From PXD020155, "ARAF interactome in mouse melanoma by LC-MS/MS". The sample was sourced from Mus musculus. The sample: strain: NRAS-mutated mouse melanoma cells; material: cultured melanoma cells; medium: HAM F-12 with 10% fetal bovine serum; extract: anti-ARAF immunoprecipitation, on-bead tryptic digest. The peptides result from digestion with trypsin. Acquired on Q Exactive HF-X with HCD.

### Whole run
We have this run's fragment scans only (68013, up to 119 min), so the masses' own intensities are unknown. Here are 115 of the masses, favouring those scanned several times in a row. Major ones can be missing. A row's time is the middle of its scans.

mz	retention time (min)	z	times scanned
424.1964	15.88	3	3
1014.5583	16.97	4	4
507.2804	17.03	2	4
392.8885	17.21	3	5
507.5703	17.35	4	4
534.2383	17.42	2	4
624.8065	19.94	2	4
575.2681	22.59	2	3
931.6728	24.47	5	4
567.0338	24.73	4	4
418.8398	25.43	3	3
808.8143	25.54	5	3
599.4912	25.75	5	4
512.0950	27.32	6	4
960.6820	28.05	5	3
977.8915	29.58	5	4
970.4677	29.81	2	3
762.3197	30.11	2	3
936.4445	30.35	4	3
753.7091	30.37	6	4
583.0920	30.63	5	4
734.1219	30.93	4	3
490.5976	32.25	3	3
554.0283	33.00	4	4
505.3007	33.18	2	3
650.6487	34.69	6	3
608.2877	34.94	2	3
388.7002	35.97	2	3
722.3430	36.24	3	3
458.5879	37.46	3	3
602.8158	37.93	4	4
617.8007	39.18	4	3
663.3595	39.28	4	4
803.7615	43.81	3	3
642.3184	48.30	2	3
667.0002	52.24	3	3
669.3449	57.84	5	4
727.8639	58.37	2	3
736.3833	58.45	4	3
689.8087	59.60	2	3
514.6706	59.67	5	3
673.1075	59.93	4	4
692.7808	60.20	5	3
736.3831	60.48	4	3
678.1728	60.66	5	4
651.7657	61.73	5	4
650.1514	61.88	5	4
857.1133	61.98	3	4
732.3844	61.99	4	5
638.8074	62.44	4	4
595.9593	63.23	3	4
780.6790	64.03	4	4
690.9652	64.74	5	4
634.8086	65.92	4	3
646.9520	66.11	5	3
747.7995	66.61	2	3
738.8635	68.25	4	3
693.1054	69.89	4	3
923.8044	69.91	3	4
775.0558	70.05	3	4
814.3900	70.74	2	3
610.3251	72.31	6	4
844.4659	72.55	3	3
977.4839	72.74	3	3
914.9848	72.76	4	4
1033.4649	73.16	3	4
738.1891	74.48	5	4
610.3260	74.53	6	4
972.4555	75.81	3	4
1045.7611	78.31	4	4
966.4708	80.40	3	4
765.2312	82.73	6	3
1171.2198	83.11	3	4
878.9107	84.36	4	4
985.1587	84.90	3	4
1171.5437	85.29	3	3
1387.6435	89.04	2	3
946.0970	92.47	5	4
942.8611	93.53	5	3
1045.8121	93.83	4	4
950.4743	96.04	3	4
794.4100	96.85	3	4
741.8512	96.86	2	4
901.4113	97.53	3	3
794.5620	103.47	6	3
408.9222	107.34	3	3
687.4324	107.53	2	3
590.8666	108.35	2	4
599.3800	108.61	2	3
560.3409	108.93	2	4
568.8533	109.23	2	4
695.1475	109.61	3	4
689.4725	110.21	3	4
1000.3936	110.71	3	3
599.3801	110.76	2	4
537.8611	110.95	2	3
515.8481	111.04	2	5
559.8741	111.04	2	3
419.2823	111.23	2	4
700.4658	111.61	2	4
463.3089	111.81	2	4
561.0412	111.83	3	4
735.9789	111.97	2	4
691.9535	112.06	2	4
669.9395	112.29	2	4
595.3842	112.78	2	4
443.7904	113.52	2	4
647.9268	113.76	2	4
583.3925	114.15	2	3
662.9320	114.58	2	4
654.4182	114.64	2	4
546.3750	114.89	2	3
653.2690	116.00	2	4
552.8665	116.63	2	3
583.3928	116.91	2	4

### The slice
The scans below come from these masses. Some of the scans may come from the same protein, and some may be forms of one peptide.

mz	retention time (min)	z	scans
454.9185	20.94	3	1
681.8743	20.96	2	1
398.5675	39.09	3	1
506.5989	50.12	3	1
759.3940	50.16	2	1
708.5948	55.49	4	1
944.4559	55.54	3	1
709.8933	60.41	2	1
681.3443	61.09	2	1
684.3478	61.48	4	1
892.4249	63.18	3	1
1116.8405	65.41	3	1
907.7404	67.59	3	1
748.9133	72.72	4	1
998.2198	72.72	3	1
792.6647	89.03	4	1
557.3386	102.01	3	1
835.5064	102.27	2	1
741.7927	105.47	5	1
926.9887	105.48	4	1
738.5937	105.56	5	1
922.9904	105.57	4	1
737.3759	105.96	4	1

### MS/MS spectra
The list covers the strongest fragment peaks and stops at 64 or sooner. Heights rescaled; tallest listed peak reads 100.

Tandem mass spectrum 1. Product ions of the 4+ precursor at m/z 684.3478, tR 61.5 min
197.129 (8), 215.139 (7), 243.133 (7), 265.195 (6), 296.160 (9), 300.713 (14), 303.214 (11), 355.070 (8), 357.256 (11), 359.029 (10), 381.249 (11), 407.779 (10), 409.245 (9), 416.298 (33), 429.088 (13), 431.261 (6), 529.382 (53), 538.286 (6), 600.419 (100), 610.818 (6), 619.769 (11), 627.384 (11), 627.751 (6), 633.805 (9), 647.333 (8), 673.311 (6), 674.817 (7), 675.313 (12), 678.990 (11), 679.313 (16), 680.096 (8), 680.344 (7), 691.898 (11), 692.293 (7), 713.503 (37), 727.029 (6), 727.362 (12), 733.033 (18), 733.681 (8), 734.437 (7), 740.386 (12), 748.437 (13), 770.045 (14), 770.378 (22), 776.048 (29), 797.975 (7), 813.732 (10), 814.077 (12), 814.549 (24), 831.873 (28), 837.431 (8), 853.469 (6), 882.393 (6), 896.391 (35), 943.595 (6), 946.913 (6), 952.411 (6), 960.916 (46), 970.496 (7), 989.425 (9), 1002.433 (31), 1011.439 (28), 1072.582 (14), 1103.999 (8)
Marked peaks: 303.214 (y2 +KR) | 416.298 (y3 +L) | 529.382 (y4 +L) | 265.195 (y4^2+) | 600.419 (y5 +A) | 300.713 (y5^2+) | 713.503 (y6 +L) | 357.256 (y6^2+) | 814.549 (y7 +T) | 407.779 (y7^2+) | 943.595 (y8 +E) | 970.496 (y17^2+) | 647.333 (y17^3+) | 733.033 (y19^3+ +EQ) | 776.048 (y20^3+ +E) | 296.160 (b3 +[Gln->pyro-Glu]-QLA) | 409.245 (b4 +L) | 538.286 (b5 +E) | 831.873 (b15^2+) | 896.391 (b16^2+ +E) | 960.916 (b17^2+ +E) | 1011.439 (b18^2+ +T) | 1002.433 (b18-H2O^2+) | 197.129 (a2) | 381.249 (a4) | 680.096 (precursor-NH3^4+) | 215.139 (internal TL) | 243.133 (internal LE) | 680.344 (precursor-NH3^4+ 13C)
Top candidate: [Gln->pyro-Glu]-QLALEEQHEREGSGDEETLALLKR 99%
Protein: HECT domain E3 ubiquitin protein ligase 4 (Hectd4, E9Q2E4)

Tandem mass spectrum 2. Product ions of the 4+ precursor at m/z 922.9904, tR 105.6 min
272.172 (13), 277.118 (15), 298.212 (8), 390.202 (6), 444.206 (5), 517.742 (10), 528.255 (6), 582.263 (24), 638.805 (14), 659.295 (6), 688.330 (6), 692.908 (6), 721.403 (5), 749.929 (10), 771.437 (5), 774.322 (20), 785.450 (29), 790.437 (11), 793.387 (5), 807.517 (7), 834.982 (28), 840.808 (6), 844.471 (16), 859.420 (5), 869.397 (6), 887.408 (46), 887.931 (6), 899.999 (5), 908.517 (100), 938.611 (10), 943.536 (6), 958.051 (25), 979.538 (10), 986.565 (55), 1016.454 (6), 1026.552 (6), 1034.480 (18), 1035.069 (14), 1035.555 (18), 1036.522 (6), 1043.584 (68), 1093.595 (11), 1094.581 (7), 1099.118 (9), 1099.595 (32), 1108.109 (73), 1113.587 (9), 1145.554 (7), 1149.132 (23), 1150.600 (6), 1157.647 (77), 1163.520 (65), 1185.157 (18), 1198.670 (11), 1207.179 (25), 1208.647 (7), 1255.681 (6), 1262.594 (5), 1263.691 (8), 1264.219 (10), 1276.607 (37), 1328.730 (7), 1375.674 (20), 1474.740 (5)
Marked peaks: 692.908 (y11^2+) | 749.929 (y12^2+ +N) | 785.450 (y13^2+ +A) | 834.982 (y14^2+ +V) | 908.517 (y15^2+ +F) | 958.051 (y16^2+ +V) | 986.565 (y17^2+ +G) | 1043.584 (y18^2+ +N) | 1108.109 (y19^2+ +E) | 1157.647 (y20^2+ +V) | 1207.179 (y21^2+ +V) | 528.255 (b5) | 659.295 (b6 +M) | 774.322 (b7 +D) | 887.408 (b8 +I) | 444.206 (b8^2+) | 1034.480 (b9 +F) | 517.742 (b9^2+) | 1163.520 (b10 +E) | 582.263 (b10^2+) | 1276.607 (b11 +L) | 638.805 (b11^2+) | 1375.674 (b12 +V) | 688.330 (b12^2+) | 1474.740 (b13 +V) | 859.420 (b15^2+ +EN) | 887.931 (b16^2+ +G) | 899.999 (y15-NH3^2+) | 1035.069 (y18-NH3^2+) | 1099.595 (y19-NH3^2+) | 1149.132 (y20-NH3^2+) | 1198.670 (y21-NH3^2+) | 869.397 (b8-H2O) | 1016.454 (b9-H2O) | 793.387 (b14-H2O^2+) | 277.118 (internal FE) | 390.202 (internal IFE)
Top candidate: GHSVFMDIFELVVENGVFVANPLQERTILMRK 99%
Protein: HECT domain E3 ubiquitin protein ligase 4 (Hectd4, E9Q2E4)

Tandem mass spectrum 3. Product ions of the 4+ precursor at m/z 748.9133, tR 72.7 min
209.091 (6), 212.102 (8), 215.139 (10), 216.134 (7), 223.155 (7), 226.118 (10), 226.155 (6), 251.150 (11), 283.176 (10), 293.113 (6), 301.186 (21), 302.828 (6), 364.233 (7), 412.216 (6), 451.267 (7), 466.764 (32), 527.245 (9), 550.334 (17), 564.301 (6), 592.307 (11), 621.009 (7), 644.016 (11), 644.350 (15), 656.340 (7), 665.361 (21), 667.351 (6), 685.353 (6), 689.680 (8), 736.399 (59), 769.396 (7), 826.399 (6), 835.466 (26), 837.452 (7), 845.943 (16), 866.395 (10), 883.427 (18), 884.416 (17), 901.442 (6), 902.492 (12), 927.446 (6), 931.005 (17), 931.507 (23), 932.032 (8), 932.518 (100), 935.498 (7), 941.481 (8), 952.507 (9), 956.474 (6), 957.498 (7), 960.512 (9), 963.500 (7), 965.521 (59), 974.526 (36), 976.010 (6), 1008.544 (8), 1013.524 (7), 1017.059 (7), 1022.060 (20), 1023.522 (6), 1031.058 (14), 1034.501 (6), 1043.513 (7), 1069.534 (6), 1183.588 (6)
Marked peaks: 451.267 (y3 +LYR) | 550.334 (y4 +V) | 665.361 (y5 +D) | 736.399 (y6 +A) | 835.466 (y7 +V) | 932.518 (y8 +P) | 466.764 (y8^2+) | 685.353 (b6) | 935.498 (b8 +HL) | 845.943 (b14^2+) | 564.301 (b14^3+) | 902.492 (b15^2+ +L) | 931.005 (b16^2+ +G) | 621.009 (b16^3+) | 974.526 (b17^2+ +S) | 1031.058 (b18^2+ +L) | 667.351 (b6-H2O) | 837.452 (b14-NH3^2+) | 965.521 (b17-H2O^2+) | 1022.060 (b18-H2O^2+) | 223.155 (internal HL-CO) | 251.150 (internal HL) | 364.233 (internal HLL) | 931.507 (b16^2+ 13C)
Top candidate: TFVHTVHLLQRQTELGSLPVADVLYR 90%
Protein: HECT domain E3 ubiquitin protein ligase 4 (Hectd4, E9Q2E4)

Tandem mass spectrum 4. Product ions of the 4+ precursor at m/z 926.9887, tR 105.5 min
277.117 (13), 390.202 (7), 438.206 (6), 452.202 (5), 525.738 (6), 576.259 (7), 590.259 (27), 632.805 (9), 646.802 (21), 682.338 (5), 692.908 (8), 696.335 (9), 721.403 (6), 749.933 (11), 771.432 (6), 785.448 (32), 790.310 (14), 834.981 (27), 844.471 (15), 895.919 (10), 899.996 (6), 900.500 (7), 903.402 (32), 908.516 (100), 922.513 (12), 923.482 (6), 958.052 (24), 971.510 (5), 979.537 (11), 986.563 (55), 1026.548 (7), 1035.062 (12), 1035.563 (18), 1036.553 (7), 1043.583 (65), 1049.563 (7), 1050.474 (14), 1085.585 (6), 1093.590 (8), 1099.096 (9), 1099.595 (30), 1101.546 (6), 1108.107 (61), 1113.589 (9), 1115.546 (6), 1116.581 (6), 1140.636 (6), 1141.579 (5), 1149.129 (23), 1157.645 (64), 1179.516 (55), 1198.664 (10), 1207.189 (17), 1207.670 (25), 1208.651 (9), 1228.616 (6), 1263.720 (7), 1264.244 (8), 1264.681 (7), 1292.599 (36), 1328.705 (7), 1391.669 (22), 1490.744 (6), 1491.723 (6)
Compared with scan 2, the neutral mass is about 15.99 Da heavier. Shared peaks include that scan's y14^2+, y15^2+, y16^2+, y17^2+, y18^2+, y19^2+, y20^2+ and y21^2+. Moved by the same mass, divided by the ion's charge: scan 2's b7 to 790.310, b8 to 903.402, b8^2+ to 452.202, b9 to 1050.474, b9^2+ to 525.738.
Marked peaks: 692.908 (y11^2+) | 749.933 (y12^2+ +N) | 785.448 (y13^2+ +A) | 834.981 (y14^2+ +V) | 908.516 (y15^2+ +F) | 958.052 (y16^2+ +V) | 986.563 (y17^2+ +G) | 1043.583 (y18^2+ +N) | 1108.107 (y19^2+ +E) | 1157.645 (y20^2+ +V) | 1207.189 (y21^2+ +V) | 1263.720 (y22^2+ +L) | 790.310 (b7) | 903.402 (b8 +I) | 452.202 (b8^2+) | 1050.474 (b9 +F) | 525.738 (b9^2+) | 1179.516 (b10 +E) | 590.259 (b10^2+) | 1292.599 (b11 +L) | 646.802 (b11^2+) | 1391.669 (b12 +V) | 696.335 (b12^2+) | 1490.744 (b13 +V) | 895.919 (b16^2+ +ENG) | 899.996 (y15-NH3^2+) | 1035.062 (y18-NH3^2+) | 1099.096 (y19-H2O^2+) | 1099.595 (y19-NH3^2+) | 1149.129 (y20-NH3^2+) | 1198.664 (y21-NH3^2+) | 277.117 (internal FE) | 390.202 (internal IFE) | 900.500 (y15-NH3^2+ 13C) | 1035.563 (y18-NH3^2+ 13C)
Top candidate: GHSVFM[Oxidation]DIFELVVENGVFVANPLQERTILMRK 90%
Protein: HECT domain E3 ubiquitin protein ligase 4 (Hectd4, E9Q2E4)

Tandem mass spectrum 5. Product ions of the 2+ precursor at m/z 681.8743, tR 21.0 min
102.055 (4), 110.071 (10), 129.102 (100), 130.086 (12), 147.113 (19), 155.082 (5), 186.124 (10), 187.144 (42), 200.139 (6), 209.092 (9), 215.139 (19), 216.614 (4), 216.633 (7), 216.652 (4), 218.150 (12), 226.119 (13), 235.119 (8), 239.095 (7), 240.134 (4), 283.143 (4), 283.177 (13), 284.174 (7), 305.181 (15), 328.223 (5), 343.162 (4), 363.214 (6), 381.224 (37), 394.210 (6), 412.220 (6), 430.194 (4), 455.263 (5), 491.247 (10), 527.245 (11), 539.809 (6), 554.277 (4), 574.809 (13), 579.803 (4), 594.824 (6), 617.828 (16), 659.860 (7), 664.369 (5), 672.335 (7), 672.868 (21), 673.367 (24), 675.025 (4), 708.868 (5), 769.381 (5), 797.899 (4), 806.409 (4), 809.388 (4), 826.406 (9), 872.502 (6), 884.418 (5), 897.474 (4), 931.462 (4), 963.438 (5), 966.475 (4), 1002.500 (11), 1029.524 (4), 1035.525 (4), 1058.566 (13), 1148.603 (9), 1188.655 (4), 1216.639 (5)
Marked peaks: 147.113 (y1 +K) | 218.150 (y2 +A) | 305.181 (y3 +S) | 491.247 (y5 +GE) | 1035.525 (y9) | 1148.603 (y10 +L) | 574.809 (y10^2+) | 215.139 (b2 +TI) | 328.223 (b3 +L) | 872.502 (b7) | 1058.566 (b9 +GE) | 1216.639 (b11 +SA) | 129.102 (y1-H2O) | 130.086 (y1-NH3) | 200.139 (y2-H2O) | 187.144 (a2) | 672.868 (precursor-H2O^2+) | 673.367 (precursor-NH3^2+) | 102.055 (imm E)
Top candidate: TILMRKEGESAK 99%
Protein: HECT domain E3 ubiquitin protein ligase 4 (Hectd4, E9Q2E4)

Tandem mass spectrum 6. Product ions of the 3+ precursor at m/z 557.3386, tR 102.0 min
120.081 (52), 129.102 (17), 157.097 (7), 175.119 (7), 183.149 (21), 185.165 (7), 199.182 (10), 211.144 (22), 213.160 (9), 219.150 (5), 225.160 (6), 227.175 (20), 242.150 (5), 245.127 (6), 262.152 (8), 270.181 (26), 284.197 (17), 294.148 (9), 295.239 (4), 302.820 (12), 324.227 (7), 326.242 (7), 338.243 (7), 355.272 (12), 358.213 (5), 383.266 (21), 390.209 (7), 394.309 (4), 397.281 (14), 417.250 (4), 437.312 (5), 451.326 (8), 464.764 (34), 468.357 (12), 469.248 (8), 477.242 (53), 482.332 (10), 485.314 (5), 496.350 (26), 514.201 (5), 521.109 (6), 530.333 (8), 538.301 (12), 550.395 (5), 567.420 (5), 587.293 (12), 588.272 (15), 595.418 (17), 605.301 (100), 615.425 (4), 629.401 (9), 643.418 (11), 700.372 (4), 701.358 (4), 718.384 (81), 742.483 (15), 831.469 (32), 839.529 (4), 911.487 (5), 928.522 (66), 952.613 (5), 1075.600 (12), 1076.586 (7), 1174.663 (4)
Marked peaks: 175.119 (y1 +R) | 262.152 (y2 +S) | 390.209 (y3 +Q) | 477.242 (y4 +S) | 605.301 (y5 +Q) | 718.384 (y6 +I) | 831.469 (y7 +L) | 928.522 (y8 +P) | 464.764 (y8^2+) | 538.301 (y9^2+ +F) | 1174.663 (y10 +V) | 157.097 (b2 +VG) | 270.181 (b3 +L) | 383.266 (b4 +L) | 496.350 (b5 +L) | 595.418 (b6 +V) | 742.483 (b7 +F) | 245.127 (y2-NH3) | 587.293 (y5-H2O) | 588.272 (y5-NH3) | 294.148 (y5-H2O^2+) | 700.372 (y6-H2O) | 701.358 (y6-NH3) | 911.487 (y8-NH3) | 129.102 (a2) | 355.272 (a4) | 468.357 (a5) | 567.420 (a6) | 183.149 (internal PL-CO) | 185.165 (internal LV-CO) | 199.182 (internal LL-CO) | 211.144 (internal PL) | 213.160 (internal LV) | 227.175 (internal LL) | 242.150 (internal IQ) | 284.197 (internal GLL) | 324.227 (internal PLI) | 326.242 (internal LLV) | 358.213 (internal FPL) | 397.281 (internal GLLL) | 120.081 (imm F)
Top candidate: VGLLLVFPLIQSQSR 99%
Protein: HECT domain E3 ubiquitin protein ligase 4 (Hectd4, E9Q2E4)

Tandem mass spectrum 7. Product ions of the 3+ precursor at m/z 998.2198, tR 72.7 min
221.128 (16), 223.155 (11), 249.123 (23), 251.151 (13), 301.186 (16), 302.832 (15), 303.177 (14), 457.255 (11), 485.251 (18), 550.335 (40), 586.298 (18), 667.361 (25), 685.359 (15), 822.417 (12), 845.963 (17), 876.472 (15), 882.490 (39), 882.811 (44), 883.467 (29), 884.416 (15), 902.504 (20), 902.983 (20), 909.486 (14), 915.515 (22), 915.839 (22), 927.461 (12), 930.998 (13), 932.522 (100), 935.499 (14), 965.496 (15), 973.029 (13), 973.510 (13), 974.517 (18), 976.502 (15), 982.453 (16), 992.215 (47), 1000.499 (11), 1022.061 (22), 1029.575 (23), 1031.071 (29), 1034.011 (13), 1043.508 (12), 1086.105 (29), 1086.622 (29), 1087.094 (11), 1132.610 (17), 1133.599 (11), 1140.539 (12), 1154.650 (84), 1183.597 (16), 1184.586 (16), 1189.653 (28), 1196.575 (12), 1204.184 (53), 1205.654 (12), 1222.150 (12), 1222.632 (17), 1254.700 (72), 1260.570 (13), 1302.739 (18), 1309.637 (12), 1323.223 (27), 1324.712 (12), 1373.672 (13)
Same neutral mass as scan 3, at another charge and at about the same time. Shared peaks include that scan's b8, b14^2+, b15^2+, b16^2+, b17^2+, b18^2+, y4 and y8.
Marked peaks: 550.335 (y4) | 932.522 (y8) | 1189.653 (y11 +GSL) | 1302.739 (y12 +L) | 973.029 (y17^2+) | 1029.575 (y18^2+ +L) | 1086.105 (y19^2+ +L) | 1154.650 (y20^2+ +H) | 1204.184 (y21^2+ +V) | 1254.700 (y22^2+ +T) | 1323.223 (y23^2+ +H) | 882.490 (y23^3+) | 915.515 (y24^3+ +V) | 249.123 (b2 +TF) | 485.251 (b4 +VH) | 586.298 (b5 +T) | 685.359 (b6 +V) | 822.417 (b7 +H) | 935.499 (b8 +L) | 845.963 (b14^2+) | 902.504 (b15^2+ +L) | 930.998 (b16^2+ +G) | 974.517 (b17^2+ +S) | 1031.071 (b18^2+ +L) | 1222.150 (b22^2+) | 667.361 (b6-H2O) | 1022.061 (b18-H2O^2+) | 221.128 (a2) | 457.255 (a4) | 992.215 (precursor-H2O^3+) | 223.155 (internal HL-CO) | 251.151 (internal HL)
Top candidate: TFVHTVHLLQRQTELGSLPVADVLYR 99%
Protein: HECT domain E3 ubiquitin protein ligase 4 (Hectd4, E9Q2E4)

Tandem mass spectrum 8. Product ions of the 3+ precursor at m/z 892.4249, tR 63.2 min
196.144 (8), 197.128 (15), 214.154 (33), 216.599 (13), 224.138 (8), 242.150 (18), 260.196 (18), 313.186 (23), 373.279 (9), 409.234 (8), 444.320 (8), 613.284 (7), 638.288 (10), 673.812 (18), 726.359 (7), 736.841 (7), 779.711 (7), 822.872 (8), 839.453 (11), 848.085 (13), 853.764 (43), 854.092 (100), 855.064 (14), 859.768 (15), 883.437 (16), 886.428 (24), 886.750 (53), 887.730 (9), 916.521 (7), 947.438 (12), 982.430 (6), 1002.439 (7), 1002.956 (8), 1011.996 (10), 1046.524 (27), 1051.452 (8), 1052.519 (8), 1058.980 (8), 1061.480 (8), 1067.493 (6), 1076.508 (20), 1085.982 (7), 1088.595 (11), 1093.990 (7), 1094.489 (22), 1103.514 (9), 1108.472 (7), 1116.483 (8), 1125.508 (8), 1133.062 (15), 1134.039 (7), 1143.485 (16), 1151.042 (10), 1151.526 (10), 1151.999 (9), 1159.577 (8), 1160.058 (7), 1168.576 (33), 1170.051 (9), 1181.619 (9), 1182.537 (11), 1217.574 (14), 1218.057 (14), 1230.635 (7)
Marked peaks: 260.196 (y2 +LK) | 373.279 (y3 +L) | 444.320 (y4 +A) | 916.521 (y8) | 1088.595 (y10 +GD) | 1125.508 (y19^2+) | 1217.574 (y21^2+ +AL) | 242.150 (b2 +QL) | 313.186 (b3 +A) | 1116.483 (b19^2+) | 1151.999 (b20^2+ +A) | 883.437 (y16-H3PO4^2+) | 1011.996 (y18-H3PO4^2+) | 1076.508 (y19-H3PO4^2+) | 1133.062 (y20-H3PO4^2+) | 1168.576 (y21-H3PO4^2+) | 224.138 (b2-H2O) | 1061.480 (b9-NH3) | 673.812 (b11-NH3^2+) | 1067.493 (b19-H3PO4^2+) | 1143.485 (b20-NH3^2+) | 214.154 (a2) | 859.768 (precursor-H3PO4^3+) | 886.428 (precursor-H2O^3+) | 886.750 (precursor-NH3^3+)
Top candidate: QLALEEQHEREGS[Phospho]GDEETLALLK 75%; QLALEEQHEREGSGDEET[Phospho]LALLK 5%; other 20%
These differ only in where the modification sits.
Protein: HECT domain E3 ubiquitin protein ligase 4 (Hectd4, E9Q2E4), if the peptide is right

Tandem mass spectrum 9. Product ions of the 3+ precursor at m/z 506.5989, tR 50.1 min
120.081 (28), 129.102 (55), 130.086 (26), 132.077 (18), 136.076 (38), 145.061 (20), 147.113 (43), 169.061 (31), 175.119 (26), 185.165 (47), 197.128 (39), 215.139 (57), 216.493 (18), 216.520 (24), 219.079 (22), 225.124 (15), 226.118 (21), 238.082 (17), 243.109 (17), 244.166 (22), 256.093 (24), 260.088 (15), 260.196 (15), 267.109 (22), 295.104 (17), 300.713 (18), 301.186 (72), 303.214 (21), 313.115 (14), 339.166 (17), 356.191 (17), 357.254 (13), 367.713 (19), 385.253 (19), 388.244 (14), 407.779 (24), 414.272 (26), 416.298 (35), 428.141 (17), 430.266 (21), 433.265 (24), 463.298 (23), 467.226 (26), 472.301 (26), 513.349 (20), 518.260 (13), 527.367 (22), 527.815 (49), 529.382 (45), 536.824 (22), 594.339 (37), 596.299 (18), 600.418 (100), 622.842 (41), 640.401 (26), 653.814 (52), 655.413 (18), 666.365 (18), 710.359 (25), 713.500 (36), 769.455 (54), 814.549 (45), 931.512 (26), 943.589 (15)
Relative to scan 1, the neutral mass is about 1216.59 Da lighter. The peaks in common include that scan's y4, y5, y5^2+, y6, y6^2+, y7, y7^2+ and y8.
Marked peaks: 175.119 (y1 +R) | 303.214 (y2 +K) | 416.298 (y3 +L) | 529.382 (y4 +L) | 600.418 (y5 +A) | 300.713 (y5^2+) | 713.500 (y6 +L) | 357.254 (y6^2+) | 814.549 (y7 +T) | 407.779 (y7^2+) | 943.589 (y8 +E) | 472.301 (y8^2+) | 536.824 (y9^2+ +E) | 594.339 (y10^2+ +D) | 622.842 (y11^2+ +G) | 666.365 (y12^2+ +S) | 463.298 (y8-H2O^2+) | 527.815 (y9-H2O^2+) | 169.061 (b2-H2O) | 256.093 (b3-H2O) | 313.115 (b4-H2O) | 428.141 (b5-H2O) | 260.088 (internal SGD)
Top candidate: EGSGDEETLALLKR 99%
Protein: HECT domain E3 ubiquitin protein ligase 4 (Hectd4, E9Q2E4)

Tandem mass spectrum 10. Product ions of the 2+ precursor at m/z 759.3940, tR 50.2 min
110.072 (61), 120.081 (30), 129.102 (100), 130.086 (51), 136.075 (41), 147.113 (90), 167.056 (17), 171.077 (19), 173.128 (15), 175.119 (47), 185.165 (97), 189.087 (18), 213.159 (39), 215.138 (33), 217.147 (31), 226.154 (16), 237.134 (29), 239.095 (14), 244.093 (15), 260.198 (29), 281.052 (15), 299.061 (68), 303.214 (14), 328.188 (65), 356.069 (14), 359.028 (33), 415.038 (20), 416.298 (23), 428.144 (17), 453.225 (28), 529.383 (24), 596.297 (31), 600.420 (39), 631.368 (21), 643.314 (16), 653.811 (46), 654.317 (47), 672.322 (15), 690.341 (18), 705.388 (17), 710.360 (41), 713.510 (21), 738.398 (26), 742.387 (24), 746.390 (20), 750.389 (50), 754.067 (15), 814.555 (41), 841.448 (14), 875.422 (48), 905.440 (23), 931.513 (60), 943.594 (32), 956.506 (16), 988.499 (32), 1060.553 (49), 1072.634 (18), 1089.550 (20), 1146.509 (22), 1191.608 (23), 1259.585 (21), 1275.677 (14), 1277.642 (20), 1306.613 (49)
Same neutral mass as scan 9, in a different charge state and at about the same time. Shared peaks include scan 9's y1, y2, y3, y4, y5, y6, y7 and y8.
Marked peaks: 175.119 (y1 +R) | 303.214 (y2 +K) | 416.298 (y3 +L) | 529.383 (y4 +L) | 600.420 (y5 +A) | 713.510 (y6 +L) | 814.555 (y7 +T) | 943.594 (y8 +E) | 1072.634 (y9 +E) | 428.144 (b5-H2O) | 750.389 (precursor-H2O^2+)
Top candidate: EGSGDEETLALLKR 99%
Protein: HECT domain E3 ubiquitin protein ligase 4 (Hectd4, E9Q2E4)

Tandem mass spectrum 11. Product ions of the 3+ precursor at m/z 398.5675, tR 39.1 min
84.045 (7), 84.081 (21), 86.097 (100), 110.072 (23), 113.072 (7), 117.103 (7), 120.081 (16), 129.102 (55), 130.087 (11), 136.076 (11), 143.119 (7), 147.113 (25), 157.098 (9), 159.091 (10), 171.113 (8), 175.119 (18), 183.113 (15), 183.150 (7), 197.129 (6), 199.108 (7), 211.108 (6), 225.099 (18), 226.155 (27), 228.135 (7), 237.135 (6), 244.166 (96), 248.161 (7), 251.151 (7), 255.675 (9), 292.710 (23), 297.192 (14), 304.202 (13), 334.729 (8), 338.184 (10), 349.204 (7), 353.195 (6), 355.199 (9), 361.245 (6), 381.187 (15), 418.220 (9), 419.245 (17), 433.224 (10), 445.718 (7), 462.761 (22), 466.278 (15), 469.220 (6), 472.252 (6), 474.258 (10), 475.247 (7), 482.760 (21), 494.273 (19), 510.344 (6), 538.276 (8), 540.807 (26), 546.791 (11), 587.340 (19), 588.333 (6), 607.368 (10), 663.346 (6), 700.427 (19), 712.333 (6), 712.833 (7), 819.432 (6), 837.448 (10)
Marked peaks: 147.113 (y1 +K) | 244.166 (y2 +P) | 474.258 (y4 +TE) | 587.340 (y5 +I) | 700.427 (y6 +I) | 419.245 (y7^2+ +H) | 462.761 (y8^2+ +S) | 540.807 (y10^2+ +GV) | 171.113 (b2 +LG) | 494.273 (b5 +VSH) | 129.102 (y1-H2O) | 130.087 (y1-NH3) | 226.155 (y2-H2O) | 355.199 (y3-H2O) | 143.119 (a2) | 466.278 (a5) | 157.098 (internal GV) | 225.099 (internal SH) | 251.151 (internal HI) | 338.184 (internal SHI) | 381.187 (internal GVSH) | 84.045 (imm E-H2O) | 84.081 (imm K-NH3) | 86.097 (imm L/I) | 110.072 (imm H)
Top candidate: LGVSHIITEPK 99%
Protein: HECT domain E3 ubiquitin protein ligase 4 (Hectd4, E9Q2E4)

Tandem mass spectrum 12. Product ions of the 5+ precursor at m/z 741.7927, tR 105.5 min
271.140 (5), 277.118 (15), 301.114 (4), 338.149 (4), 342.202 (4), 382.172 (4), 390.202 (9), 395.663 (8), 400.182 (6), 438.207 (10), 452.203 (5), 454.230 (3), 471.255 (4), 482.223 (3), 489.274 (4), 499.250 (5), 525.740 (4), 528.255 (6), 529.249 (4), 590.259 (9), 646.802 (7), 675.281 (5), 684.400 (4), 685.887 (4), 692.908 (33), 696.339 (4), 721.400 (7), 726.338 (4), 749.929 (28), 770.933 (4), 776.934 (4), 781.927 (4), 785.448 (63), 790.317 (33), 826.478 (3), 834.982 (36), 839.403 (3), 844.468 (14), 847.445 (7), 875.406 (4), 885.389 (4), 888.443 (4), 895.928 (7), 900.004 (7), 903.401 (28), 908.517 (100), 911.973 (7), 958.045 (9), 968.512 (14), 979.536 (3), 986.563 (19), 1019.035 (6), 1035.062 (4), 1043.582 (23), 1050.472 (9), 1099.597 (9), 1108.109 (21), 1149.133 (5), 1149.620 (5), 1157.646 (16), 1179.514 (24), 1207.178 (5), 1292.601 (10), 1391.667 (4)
Same neutral mass as scan 4, in a different charge state and at about the same time. Recurring here: that scan's y14^2+, y15^2+, y16^2+, y17^2+, y18^2+, y19^2+, y20^2+ and y21^2+.
Marked peaks: 692.908 (y11^2+) | 749.929 (y12^2+ +N) | 785.448 (y13^2+ +A) | 834.982 (y14^2+ +V) | 908.517 (y15^2+ +F) | 958.045 (y16^2+ +V) | 986.563 (y17^2+ +G) | 1043.582 (y18^2+ +N) | 1108.109 (y19^2+ +E) | 1157.646 (y20^2+ +V) | 1207.178 (y21^2+ +V) | 528.255 (b5) | 338.149 (b6^2+ +M[Oxidation]) | 790.317 (b7 +D) | 395.663 (b7^2+) | 903.401 (b8 +I) | 452.203 (b8^2+) | 1050.472 (b9 +F) | 525.740 (b9^2+) | 1179.514 (b10 +E) | 590.259 (b10^2+) | 1292.601 (b11 +L) | 646.802 (b11^2+) | 1391.667 (b12 +V) | 696.339 (b12^2+) | 895.928 (b16^2+) | 684.400 (y11-NH3^2+) | 776.934 (y13-NH3^2+) | 826.478 (y14-NH3^2+) | 900.004 (y15-NH3^2+) | 1035.062 (y18-NH3^2+) | 1099.597 (y19-NH3^2+) | 1149.133 (y20-NH3^2+) | 839.403 (b8-CH4SO) | 885.389 (b8-H2O) | 875.406 (a8) | 271.140 (internal NGV) | 277.118 (internal FE) | 301.114 (internal ENG) | 342.202 (internal ELV) | 390.202 (internal IFE) | 400.182 (internal VENG) | 489.274 (internal FELV)
Top candidate: GHSVFM[Oxidation]DIFELVVENGVFVANPLQERTILMRK 99%
Protein: HECT domain E3 ubiquitin protein ligase 4 (Hectd4, E9Q2E4)

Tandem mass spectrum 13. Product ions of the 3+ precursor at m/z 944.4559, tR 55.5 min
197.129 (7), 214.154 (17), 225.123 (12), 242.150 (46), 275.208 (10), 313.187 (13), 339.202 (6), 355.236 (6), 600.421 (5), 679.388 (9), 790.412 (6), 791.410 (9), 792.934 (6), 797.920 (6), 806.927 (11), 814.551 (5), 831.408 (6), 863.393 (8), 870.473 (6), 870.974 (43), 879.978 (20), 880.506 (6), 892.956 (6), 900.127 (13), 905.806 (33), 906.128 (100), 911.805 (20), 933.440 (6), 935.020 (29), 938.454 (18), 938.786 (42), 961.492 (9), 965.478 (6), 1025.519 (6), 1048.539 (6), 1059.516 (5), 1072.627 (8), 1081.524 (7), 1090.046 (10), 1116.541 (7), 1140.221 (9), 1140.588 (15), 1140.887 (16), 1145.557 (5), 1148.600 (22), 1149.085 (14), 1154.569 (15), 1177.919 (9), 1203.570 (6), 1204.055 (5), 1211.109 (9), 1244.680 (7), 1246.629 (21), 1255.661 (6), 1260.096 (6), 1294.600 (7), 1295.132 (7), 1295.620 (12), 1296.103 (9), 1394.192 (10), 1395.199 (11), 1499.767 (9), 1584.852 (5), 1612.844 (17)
Relative to scan 10, the neutral mass is about 1313.57 Da heavier. Recurring here: that scan's y5, y7 and y9.
Marked peaks: 600.421 (y5) | 814.551 (y7 +TL) | 1072.627 (y9 +EE) | 1244.680 (y11 +GD) | 1203.570 (y20^2+) | 1260.096 (y21^2+ +L) | 1295.620 (y22^2+ +A) | 242.150 (b2 +QL) | 313.187 (b3 +A) | 1499.767 (y14-H3PO4) | 892.956 (y16-H3PO4^2+) | 933.440 (y16-NH3^2+) | 961.492 (y17-H3PO4^2+) | 1025.519 (y18-H3PO4^2+) | 1090.046 (y19-H3PO4^2+) | 1154.569 (y20-H3PO4^2+) | 1211.109 (y21-H3PO4^2+) | 1246.629 (y22-H3PO4^2+) | 225.123 (b2-NH3) | 214.154 (a2) | 911.805 (precursor-H3PO4^3+) | 938.454 (precursor-H2O^3+) | 938.786 (precursor-NH3^3+)
Top candidate: QLALEEQHEREGS[Phospho]GDEETLALLKR 90%
Protein: HECT domain E3 ubiquitin protein ligase 4 (Hectd4, E9Q2E4)

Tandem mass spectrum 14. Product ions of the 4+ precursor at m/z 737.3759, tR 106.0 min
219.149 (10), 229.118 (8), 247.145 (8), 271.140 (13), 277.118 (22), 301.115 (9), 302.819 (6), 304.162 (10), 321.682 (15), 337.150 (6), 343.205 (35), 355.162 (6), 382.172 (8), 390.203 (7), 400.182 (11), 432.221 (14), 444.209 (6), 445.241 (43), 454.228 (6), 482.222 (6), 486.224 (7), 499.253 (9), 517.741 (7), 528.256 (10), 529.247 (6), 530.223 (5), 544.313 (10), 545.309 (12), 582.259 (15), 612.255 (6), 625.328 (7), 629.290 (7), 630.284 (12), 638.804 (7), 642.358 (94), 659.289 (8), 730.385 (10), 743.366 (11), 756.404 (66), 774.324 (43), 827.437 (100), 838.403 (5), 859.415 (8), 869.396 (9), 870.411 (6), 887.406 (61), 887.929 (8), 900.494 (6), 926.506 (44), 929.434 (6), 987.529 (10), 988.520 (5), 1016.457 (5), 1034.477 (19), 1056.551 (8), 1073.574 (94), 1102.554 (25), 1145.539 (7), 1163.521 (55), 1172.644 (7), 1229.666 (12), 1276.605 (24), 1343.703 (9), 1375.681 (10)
Against scan 2, the neutral mass is about 742.46 Da lighter. Recurring here: that scan's b9^2+, b10, b10^2+, b11, b11^2+, b12, b15^2+ and b16^2+. Shifted by that mass, divided by the ion's charge: scan 2's y11^2+ to 321.682 (y5^2+ here).
Marked peaks: 304.162 (y2 +ER) | 432.221 (y3 +Q) | 545.309 (y4 +L) | 642.358 (y5 +P) | 321.682 (y5^2+) | 756.404 (y6 +N) | 827.437 (y7 +A) | 926.506 (y8 +V) | 1073.574 (y9 +F) | 1172.644 (y10 +V) | 1229.666 (y11 +G) | 1343.703 (y12 +N) | 528.256 (b5) | 774.324 (b7 +MD) | 887.406 (b8 +I) | 444.209 (b8^2+) | 1034.477 (b9 +F) | 517.741 (b9^2+) | 1163.521 (b10 +E) | 582.259 (b10^2+) | 1276.605 (b11 +L) | 638.804 (b11^2+) | 1375.681 (b12 +V) | 859.415 (b15^2+ +VEN) | 887.929 (b16^2+ +G) | 625.328 (y5-NH3) | 1056.551 (y9-NH3) | 869.396 (b8-H2O) | 219.149 (internal VF-CO) | 229.118 (internal DI) | 247.145 (internal VF) | 271.140 (internal NGV) | 277.118 (internal FE) | 301.115 (internal ENG) | 390.203 (internal IFE) | 400.182 (internal VENG)
Top candidate: GHSVFMDIFELVVENGVFVANPLQER 99%
Protein: HECT domain E3 ubiquitin protein ligase 4 (Hectd4, E9Q2E4)

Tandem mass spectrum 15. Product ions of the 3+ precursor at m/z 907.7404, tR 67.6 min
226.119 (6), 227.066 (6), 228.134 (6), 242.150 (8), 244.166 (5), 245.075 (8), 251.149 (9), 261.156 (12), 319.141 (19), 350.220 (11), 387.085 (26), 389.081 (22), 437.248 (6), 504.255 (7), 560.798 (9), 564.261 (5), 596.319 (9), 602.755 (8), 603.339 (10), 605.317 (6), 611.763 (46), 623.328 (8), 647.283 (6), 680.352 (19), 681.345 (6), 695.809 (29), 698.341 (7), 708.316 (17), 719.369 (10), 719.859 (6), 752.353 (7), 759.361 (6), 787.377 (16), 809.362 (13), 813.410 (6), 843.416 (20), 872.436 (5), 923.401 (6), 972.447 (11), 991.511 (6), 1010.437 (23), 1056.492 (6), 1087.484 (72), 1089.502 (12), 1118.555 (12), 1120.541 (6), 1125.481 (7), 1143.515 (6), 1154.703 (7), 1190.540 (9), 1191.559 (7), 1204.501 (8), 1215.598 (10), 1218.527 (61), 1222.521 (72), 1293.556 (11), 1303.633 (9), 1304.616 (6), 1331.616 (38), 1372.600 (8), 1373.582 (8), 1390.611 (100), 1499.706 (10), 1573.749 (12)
Marked peaks: 261.156 (y2 +NK) | 564.261 (y5 +SSE) | 708.316 (y7 +GS) | 809.362 (y8 +T) | 923.401 (y9 +N) | 1010.437 (y10 +S) | 1222.521 (y12 +PD) | 611.763 (y12^2+) | 1293.556 (y13 +A) | 647.283 (y13^2+) | 1390.611 (y14 +P) | 695.809 (y14^2+) | 752.353 (y15^2+ +L) | 251.149 (b2 +HI) | 350.220 (b3 +V) | 437.248 (b4 +S) | 623.328 (b5 +W) | 680.352 (b6 +G) | 843.416 (b7 +Y) | 972.447 (b8 +E) | 1087.484 (b9 +D) | 1218.527 (b10 +M) | 1331.616 (b11 +L) | 1499.706 (b13 +PA) | 1204.501 (y12-H2O) | 602.755 (y12-H2O^2+) | 1372.600 (y14-H2O) | 1373.582 (y14-NH3) | 605.317 (b5-H2O) | 227.066 (internal ED-H2O) | 245.075 (internal ED)
Top candidate: HIVSWGYEDMLPAPDSNTGSSSENK 99%
Protein: HECT domain E3 ubiquitin protein ligase 4 (Hectd4, E9Q2E4)

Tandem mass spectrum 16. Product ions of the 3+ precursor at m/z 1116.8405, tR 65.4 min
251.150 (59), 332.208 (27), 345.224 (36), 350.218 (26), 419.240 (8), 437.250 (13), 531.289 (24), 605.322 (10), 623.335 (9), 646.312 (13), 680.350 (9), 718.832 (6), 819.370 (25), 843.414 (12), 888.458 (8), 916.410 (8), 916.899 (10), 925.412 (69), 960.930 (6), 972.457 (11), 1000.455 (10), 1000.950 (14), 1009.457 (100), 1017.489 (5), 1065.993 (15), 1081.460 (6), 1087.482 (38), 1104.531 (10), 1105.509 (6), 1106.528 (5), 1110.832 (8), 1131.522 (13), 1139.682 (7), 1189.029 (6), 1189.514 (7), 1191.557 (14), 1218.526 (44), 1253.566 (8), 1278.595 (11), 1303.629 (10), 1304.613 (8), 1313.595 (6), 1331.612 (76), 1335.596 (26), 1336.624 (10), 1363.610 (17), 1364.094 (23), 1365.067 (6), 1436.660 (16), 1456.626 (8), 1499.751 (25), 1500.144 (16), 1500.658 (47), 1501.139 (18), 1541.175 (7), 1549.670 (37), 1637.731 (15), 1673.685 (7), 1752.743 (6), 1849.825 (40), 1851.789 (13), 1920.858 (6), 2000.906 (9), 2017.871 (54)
Compared with scan 15, the neutral mass is about 627.30 Da heavier. Shared peaks include that scan's b4, b5, b6, b7, b8, b9, b10 and b11. Moved by the same mass: scan 15's y2 to 888.458 (y8 here), y5 to 1191.557 (y11 here), y7 to 1335.596 (y13 here), y8 to 1436.660 (y14 here), y10 to 1637.731 (y16 here).
Marked peaks: 345.224 (y3 +LGR) | 531.289 (y5 +AD) | 646.312 (y6 +D) | 888.458 (y8 +NK) | 1017.489 (y9 +E) | 1104.531 (y10 +S) | 1191.557 (y11 +S) | 1278.595 (y12 +S) | 1335.596 (y13 +G) | 1436.660 (y14 +T) | 718.832 (y14^2+) | 1637.731 (y16 +SN) | 819.370 (y16^2+) | 1752.743 (y17 +D) | 1849.825 (y18 +P) | 925.412 (y18^2+) | 1920.858 (y19 +A) | 960.930 (y19^2+) | 1009.457 (y20^2+ +P) | 1065.993 (y21^2+ +L) | 1131.522 (y22^2+ +M) | 1189.029 (y23^2+ +D) | 1253.566 (y24^2+ +E) | 1363.610 (y26^2+ +GY) | 1456.626 (y27^2+ +W) | 1500.144 (y28^2+ +S) | 1549.670 (y29^2+ +V) | 251.150 (b2 +HI) | 350.218 (b3 +V) | 437.250 (b4 +S) | 623.335 (b5 +W) | 680.350 (b6 +G) | 843.414 (b7 +Y) | 972.457 (b8 +E) | 1087.482 (b9 +D) | 1218.526 (b10 +M) | 1331.612 (b11 +L) | 1000.455 (y9-NH3) | 916.410 (y18-H2O^2+) | 916.899 (y18-NH3^2+) | 2000.906 (y20-NH3) | 1000.950 (y20-NH3^2+) | 1541.175 (y29-NH3^2+) | 332.208 (b3-H2O) | 419.240 (b4-H2O) | 605.322 (b5-H2O) | 1313.595 (b11-H2O) | 1110.832 (precursor-H2O^3+) | 1500.658 (y28^2+ 13C)
Top candidate: HIVSWGYEDMLPAPDSNTGSSSENKDADLGR 99%
Protein: HECT domain E3 ubiquitin protein ligase 4 (Hectd4, E9Q2E4)

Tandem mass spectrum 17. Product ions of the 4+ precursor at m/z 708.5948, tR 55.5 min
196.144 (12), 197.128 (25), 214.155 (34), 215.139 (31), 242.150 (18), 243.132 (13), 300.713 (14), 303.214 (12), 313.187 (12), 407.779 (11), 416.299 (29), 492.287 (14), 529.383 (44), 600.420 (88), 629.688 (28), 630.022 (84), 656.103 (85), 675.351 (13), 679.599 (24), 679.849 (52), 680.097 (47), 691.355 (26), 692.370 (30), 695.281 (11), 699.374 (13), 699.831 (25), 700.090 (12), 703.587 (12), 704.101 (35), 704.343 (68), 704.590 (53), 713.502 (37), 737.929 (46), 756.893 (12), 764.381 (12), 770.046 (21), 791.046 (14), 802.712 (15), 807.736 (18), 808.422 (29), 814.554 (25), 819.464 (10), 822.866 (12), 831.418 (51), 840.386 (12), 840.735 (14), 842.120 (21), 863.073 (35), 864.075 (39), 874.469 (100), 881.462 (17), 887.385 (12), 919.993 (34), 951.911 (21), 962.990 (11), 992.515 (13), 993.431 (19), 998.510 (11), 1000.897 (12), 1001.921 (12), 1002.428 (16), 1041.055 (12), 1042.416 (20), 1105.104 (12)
Marked peaks: 303.214 (y2 +KR) | 416.299 (y3 +L) | 529.383 (y4 +L) | 600.420 (y5 +A) | 300.713 (y5^2+) | 713.502 (y6 +L) | 814.554 (y7 +T) | 407.779 (y7^2+) | 802.712 (y20^3+) | 864.075 (y22^3+ +AL) | 242.150 (b2 +QL) | 313.187 (b3 +A) | 1000.897 (b17-NH3^2+) | 214.155 (a2) | 704.101 (precursor-H2O^4+) | 704.343 (precursor-NH3^4+) | 704.590 (precursor-NH3^4+ 13C)
Top candidate: QLALEEQHEREGS[Phospho]GDEETLALLKR 45%; QLALEEQHEREGSGDEET[Phospho]LALLKR 5%; other 50%
These differ only in where the modification sits.
Protein: HECT domain E3 ubiquitin protein ligase 4 (Hectd4, E9Q2E4), if the peptide is right

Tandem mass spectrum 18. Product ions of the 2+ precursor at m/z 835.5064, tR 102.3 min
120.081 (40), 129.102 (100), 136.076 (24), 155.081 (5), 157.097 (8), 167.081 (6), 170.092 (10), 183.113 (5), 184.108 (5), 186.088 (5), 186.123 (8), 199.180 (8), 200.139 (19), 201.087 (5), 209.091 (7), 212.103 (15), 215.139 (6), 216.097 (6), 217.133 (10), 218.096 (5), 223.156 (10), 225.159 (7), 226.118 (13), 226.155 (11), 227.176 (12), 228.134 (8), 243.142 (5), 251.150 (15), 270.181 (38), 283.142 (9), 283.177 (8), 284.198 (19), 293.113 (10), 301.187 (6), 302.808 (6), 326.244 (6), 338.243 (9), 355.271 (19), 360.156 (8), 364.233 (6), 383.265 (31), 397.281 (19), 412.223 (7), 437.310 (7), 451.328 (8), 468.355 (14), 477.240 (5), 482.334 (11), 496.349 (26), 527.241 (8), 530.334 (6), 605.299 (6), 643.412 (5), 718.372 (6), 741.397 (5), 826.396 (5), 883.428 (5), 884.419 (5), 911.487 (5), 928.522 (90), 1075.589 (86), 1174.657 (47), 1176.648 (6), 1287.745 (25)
Same neutral mass as scan 6, in a different charge state and at about the same time. Recurring here: that scan's b2, b3, b4, b5, y4, y5, y8 and y10.
Marked peaks: 477.240 (y4) | 605.299 (y5 +Q) | 928.522 (y8 +PLI) | 1075.589 (y9 +F) | 1174.657 (y10 +V) | 1287.745 (y11 +L) | 157.097 (b2 +VG) | 270.181 (b3 +L) | 383.265 (b4 +L) | 496.349 (b5 +L) | 911.487 (y8-NH3) | 129.102 (a2) | 355.271 (a4) | 468.355 (a5) | 199.180 (internal LL-CO) | 216.097 (internal QS) | 227.176 (internal LL) | 284.198 (internal GLL) | 326.244 (internal LLV) | 397.281 (internal GLLL) | 120.081 (imm F)
Top candidate: VGLLLVFPLIQSQSR 99%
Protein: HECT domain E3 ubiquitin protein ligase 4 (Hectd4, E9Q2E4)

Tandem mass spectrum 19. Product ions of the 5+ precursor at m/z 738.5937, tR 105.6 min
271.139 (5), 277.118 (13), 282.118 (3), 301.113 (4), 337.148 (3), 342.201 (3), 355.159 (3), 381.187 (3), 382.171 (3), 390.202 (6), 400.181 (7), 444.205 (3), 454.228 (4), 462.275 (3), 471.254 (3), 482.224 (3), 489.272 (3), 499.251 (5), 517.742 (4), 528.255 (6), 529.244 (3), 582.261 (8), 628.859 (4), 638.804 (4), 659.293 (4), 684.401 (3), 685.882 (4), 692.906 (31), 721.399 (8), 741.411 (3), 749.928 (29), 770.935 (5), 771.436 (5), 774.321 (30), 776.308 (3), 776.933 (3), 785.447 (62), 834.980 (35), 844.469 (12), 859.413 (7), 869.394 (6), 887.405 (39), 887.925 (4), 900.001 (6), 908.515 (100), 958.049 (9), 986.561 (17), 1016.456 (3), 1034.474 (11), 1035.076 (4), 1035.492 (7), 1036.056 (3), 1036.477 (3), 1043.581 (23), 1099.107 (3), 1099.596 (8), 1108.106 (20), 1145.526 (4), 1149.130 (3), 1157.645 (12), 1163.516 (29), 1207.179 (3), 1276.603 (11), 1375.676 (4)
Same neutral mass as scan 2, in a different charge state and at about the same time. Shared peaks include scan 2's y14^2+, y15^2+, y16^2+, y17^2+, y18^2+, y19^2+, y20^2+ and y21^2+.
Marked peaks: 692.906 (y11^2+) | 462.275 (y11^3+) | 749.928 (y12^2+ +N) | 785.447 (y13^2+ +A) | 834.980 (y14^2+ +V) | 908.515 (y15^2+ +F) | 958.049 (y16^2+ +V) | 986.561 (y17^2+ +G) | 1043.581 (y18^2+ +N) | 1108.106 (y19^2+ +E) | 1157.645 (y20^2+ +V) | 1207.179 (y21^2+ +V) | 282.118 (b3 +GHS) | 381.187 (b4 +V) | 528.255 (b5 +F) | 659.293 (b6 +M) | 774.321 (b7 +D) | 887.405 (b8 +I) | 444.205 (b8^2+) | 1034.474 (b9 +F) | 517.742 (b9^2+) | 1163.516 (b10 +E) | 582.261 (b10^2+) | 1276.603 (b11 +L) | 638.804 (b11^2+) | 1375.676 (b12 +V) | 859.413 (b15^2+ +VEN) | 887.925 (b16^2+ +G) | 741.411 (y12-NH3^2+) | 776.933 (y13-NH3^2+) | 900.001 (y15-NH3^2+) | 1035.076 (y18-NH3^2+) | 1099.596 (y19-NH3^2+) | 1149.130 (y20-NH3^2+) | 869.394 (b8-H2O) | 1016.456 (b9-H2O) | 271.139 (internal NGV) | 277.118 (internal FE) | 301.113 (internal ENG) | 342.201 (internal ELV) | 390.202 (internal IFE) | 400.181 (internal VENG) | 489.272 (internal FELV)
Top candidate: GHSVFMDIFELVVENGVFVANPLQERTILMRK 99%
Protein: HECT domain E3 ubiquitin protein ligase 4 (Hectd4, E9Q2E4)

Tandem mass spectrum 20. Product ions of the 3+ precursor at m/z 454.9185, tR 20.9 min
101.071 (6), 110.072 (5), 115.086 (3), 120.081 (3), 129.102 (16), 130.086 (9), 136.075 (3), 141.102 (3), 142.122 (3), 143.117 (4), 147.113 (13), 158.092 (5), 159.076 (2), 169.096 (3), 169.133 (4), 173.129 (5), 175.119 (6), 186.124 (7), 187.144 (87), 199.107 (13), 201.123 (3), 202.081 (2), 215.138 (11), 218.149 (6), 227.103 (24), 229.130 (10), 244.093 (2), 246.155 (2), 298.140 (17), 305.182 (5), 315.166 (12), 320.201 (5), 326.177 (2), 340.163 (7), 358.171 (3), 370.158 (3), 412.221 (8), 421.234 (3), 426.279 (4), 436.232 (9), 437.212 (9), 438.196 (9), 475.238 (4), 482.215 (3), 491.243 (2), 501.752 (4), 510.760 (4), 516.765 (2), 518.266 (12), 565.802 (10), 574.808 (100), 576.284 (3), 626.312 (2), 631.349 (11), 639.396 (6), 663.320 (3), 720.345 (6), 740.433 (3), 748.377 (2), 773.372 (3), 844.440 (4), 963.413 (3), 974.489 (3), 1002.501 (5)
Same neutral mass as scan 5, at another charge and at about the same time. Recurring here: scan 5's b2, y1, y2, y3, y5 and y10^2+.
Marked peaks: 147.113 (y1 +K) | 218.149 (y2 +A) | 305.182 (y3 +S) | 491.243 (y5 +GE) | 748.377 (y7 +KE) | 518.266 (y9^2+ +MR) | 574.808 (y10^2+ +L) | 631.349 (y11^2+ +I) | 421.234 (y11^3+) | 215.138 (b2 +TI) | 129.102 (y1-H2O) | 130.086 (y1-NH3) | 201.123 (y2-NH3) | 565.802 (y10-H2O^2+) | 187.144 (a2) | 159.076 (internal SA) | 315.166 (internal KEG)
Top candidate: TILMRKEGESAK 99%
Protein: HECT domain E3 ubiquitin protein ligase 4 (Hectd4, E9Q2E4)
Likely interfering peptide: NSSINEGSTYHR (3+), giving 175.119 (y1) | 202.081 (b2) | 475.238 (y3) | 576.284 (y4) | 663.320 (y5) | 720.345 (y6)

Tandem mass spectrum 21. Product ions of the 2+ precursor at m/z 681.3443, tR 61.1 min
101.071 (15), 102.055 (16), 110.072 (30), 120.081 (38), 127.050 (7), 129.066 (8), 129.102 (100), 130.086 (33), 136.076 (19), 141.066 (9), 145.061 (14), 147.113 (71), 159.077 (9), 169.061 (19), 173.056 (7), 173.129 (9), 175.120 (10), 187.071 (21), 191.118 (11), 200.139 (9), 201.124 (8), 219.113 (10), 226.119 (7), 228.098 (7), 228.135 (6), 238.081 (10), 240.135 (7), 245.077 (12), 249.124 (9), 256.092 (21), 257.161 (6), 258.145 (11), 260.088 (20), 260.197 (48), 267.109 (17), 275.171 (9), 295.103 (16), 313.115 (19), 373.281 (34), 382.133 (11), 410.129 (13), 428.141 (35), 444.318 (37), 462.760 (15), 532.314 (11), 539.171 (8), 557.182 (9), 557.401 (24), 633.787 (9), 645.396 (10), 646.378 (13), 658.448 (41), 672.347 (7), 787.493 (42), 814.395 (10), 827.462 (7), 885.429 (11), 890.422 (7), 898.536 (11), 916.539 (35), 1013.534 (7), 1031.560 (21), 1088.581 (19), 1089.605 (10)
Relative to scan 10, the neutral mass is about 156.10 Da lighter. Moved by the same mass: scan 10's y2 to 147.113 (y1 here), y3 to 260.197 (y2 here), y4 to 373.281 (y3 here), y5 to 444.318 (y4 here), y6 to 557.401 (y5 here).
Marked peaks: 147.113 (y1 +K) | 260.197 (y2 +L) | 373.281 (y3 +L) | 444.318 (y4 +A) | 557.401 (y5 +L) | 658.448 (y6 +T) | 787.493 (y7 +E) | 916.539 (y8 +E) | 1031.560 (y9 +D) | 1088.581 (y10 +G) | 187.071 (b2 +EG) | 129.102 (y1-H2O) | 130.086 (y1-NH3) | 169.061 (b2-H2O) | 256.092 (b3-H2O) | 313.115 (b4-H2O) | 428.141 (b5-H2O) | 557.182 (b6-H2O) | 102.055 (a1) | 159.077 (a2) | 127.050 (internal GS-H2O) | 145.061 (internal GS) | 173.056 (internal GD) | 245.077 (internal DE) | 260.088 (internal SGD)
Top candidate: EGSGDEETLALLK 99%
Protein: HECT domain E3 ubiquitin protein ligase 4 (Hectd4, E9Q2E4)

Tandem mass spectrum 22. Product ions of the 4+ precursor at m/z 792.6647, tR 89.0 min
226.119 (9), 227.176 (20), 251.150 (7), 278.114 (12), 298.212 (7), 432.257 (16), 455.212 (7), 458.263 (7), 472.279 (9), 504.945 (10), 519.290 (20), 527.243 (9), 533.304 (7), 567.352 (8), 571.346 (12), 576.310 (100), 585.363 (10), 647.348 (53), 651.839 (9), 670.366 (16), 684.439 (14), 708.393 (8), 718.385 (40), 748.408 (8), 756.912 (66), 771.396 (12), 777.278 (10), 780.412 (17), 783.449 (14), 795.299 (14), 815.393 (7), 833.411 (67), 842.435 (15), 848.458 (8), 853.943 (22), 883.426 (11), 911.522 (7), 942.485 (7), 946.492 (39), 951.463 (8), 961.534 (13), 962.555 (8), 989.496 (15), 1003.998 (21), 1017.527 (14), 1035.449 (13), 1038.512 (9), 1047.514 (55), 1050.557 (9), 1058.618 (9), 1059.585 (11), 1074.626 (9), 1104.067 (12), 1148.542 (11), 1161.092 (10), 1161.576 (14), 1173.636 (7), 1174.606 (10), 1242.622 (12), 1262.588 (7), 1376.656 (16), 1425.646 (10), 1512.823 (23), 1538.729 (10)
Marked peaks: 432.257 (y4) | 519.290 (y5 +S) | 576.310 (y6 +G) | 647.348 (y7 +A) | 718.385 (y8 +A) | 833.411 (y9 +D) | 946.492 (y10 +I) | 1059.585 (y11 +L) | 1174.606 (y12 +D) | 780.412 (y16^2+) | 853.943 (y17^2+ +F) | 1003.998 (y20^2+ +DGQ) | 1047.514 (y21^2+ +S) | 1104.067 (y22^2+ +I) | 1161.092 (y23^2+ +N) | 1242.622 (y24^2+ +Y) | 227.176 (b2 +IL) | 298.212 (b3 +A) | 472.279 (b5 +SS) | 585.363 (b6 +L) | 684.439 (b7 +V) | 961.534 (b9 +YN) | 1074.626 (b10 +I) | 815.393 (y9-H2O) | 771.396 (y16-H2O^2+) | 1038.512 (y21-H2O^2+) | 567.352 (b6-H2O) | 278.114 (internal YN)
Top candidate: ILASSLVYNISDGQFASRADLIDAAGSSLGR 99%
Protein: HECT domain E3 ubiquitin protein ligase 4 (Hectd4, E9Q2E4)

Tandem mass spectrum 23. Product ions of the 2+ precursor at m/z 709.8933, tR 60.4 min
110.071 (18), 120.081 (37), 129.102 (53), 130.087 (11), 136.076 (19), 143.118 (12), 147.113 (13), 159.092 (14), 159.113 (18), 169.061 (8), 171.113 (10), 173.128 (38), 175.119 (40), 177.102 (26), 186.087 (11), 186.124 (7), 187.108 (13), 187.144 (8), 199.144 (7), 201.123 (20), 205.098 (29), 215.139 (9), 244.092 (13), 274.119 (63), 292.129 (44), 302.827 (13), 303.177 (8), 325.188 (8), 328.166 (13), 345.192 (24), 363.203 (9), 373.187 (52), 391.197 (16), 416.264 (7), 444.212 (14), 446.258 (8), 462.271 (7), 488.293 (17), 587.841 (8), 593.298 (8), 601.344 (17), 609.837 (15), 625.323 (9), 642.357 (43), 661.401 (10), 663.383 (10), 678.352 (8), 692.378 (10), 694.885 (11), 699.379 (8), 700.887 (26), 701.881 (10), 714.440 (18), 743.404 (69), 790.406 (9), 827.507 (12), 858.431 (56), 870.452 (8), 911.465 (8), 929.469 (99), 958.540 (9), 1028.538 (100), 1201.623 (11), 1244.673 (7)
Marked peaks: 175.119 (y1 +R) | 488.293 (y8^2+) | 609.837 (y10^2+ +NE) | 201.123 (b2 +SI) | 444.212 (b4 +NE) | 1244.673 (b11) | 601.344 (y5-NH3) | 827.507 (y7-NH3) | 173.128 (a2) | 700.887 (precursor-H2O^2+)
Top candidate: SINEMLLSRLSR 90%
Protein: HECT domain E3 ubiquitin protein ligase 4 (Hectd4, E9Q2E4)
Likely interfering peptide: GFSVVADTPELQR (2+), giving 205.098 (b2) | 292.129 (b3) | 303.177 (y2) | 391.197 (b4) | 416.264 (y3) | 642.357 (y5) | 743.404 (y6) | 858.431 (y7) | 929.469 (y8) | 1028.538 (y9)

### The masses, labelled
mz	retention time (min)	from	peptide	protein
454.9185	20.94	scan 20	TILMRKEGESAK	Hectd4
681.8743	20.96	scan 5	TILMRKEGESAK	Hectd4
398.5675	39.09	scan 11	LGVSHIITEPK	Hectd4
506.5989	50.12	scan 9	EGSGDEETLALLKR	Hectd4
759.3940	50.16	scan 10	EGSGDEETLALLKR	Hectd4
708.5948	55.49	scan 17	QLALEEQHEREGS[Phospho]GDEETLALLKR (only a guess)	Hectd4, if the peptide is right
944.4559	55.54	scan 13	QLALEEQHEREGS[Phospho]GDEETLALLKR	Hectd4
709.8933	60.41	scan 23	SINEMLLSRLSR	Hectd4
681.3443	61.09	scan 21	EGSGDEETLALLK	Hectd4
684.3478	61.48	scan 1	[Gln->pyro-Glu]-QLALEEQHEREGSGDEETLALLKR	Hectd4
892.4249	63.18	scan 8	QLALEEQHEREGS[Phospho]GDEETLALLK (uncertain)	Hectd4, if the peptide is right
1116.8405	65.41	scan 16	HIVSWGYEDMLPAPDSNTGSSSENKDADLGR	Hectd4
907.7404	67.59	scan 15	HIVSWGYEDMLPAPDSNTGSSSENK	Hectd4
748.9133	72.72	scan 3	TFVHTVHLLQRQTELGSLPVADVLYR	Hectd4
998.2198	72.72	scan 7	TFVHTVHLLQRQTELGSLPVADVLYR	Hectd4
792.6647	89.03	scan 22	ILASSLVYNISDGQFASRADLIDAAGSSLGR	Hectd4
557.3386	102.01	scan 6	VGLLLVFPLIQSQSR	Hectd4
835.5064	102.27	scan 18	VGLLLVFPLIQSQSR	Hectd4
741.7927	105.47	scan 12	GHSVFM[Oxidation]DIFELVVENGVFVANPLQERTILMRK	Hectd4
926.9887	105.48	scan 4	GHSVFM[Oxidation]DIFELVVENGVFVANPLQERTILMRK	Hectd4
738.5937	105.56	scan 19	GHSVFMDIFELVVENGVFVANPLQERTILMRK	Hectd4
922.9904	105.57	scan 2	GHSVFMDIFELVVENGVFVANPLQERTILMRK	Hectd4
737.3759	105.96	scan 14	GHSVFMDIFELVVENGVFVANPLQER	Hectd4

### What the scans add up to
- Scans 1, 2, 3, 4, 5, 6, 7, 9, 10, 11, 12, 13, 14, 15, 16, 18, 19, 20, 21, 22 and 23: 13 peptides of HECT domain E3 ubiquitin protein ligase 4 (Hectd4, E9Q2E4). These scans cover residues 109-132, 148-162, 240-265, 284-314, 437-486, 566-596 and 640-650 of its 4418 residues. Scans 8 and 17 may belong here too.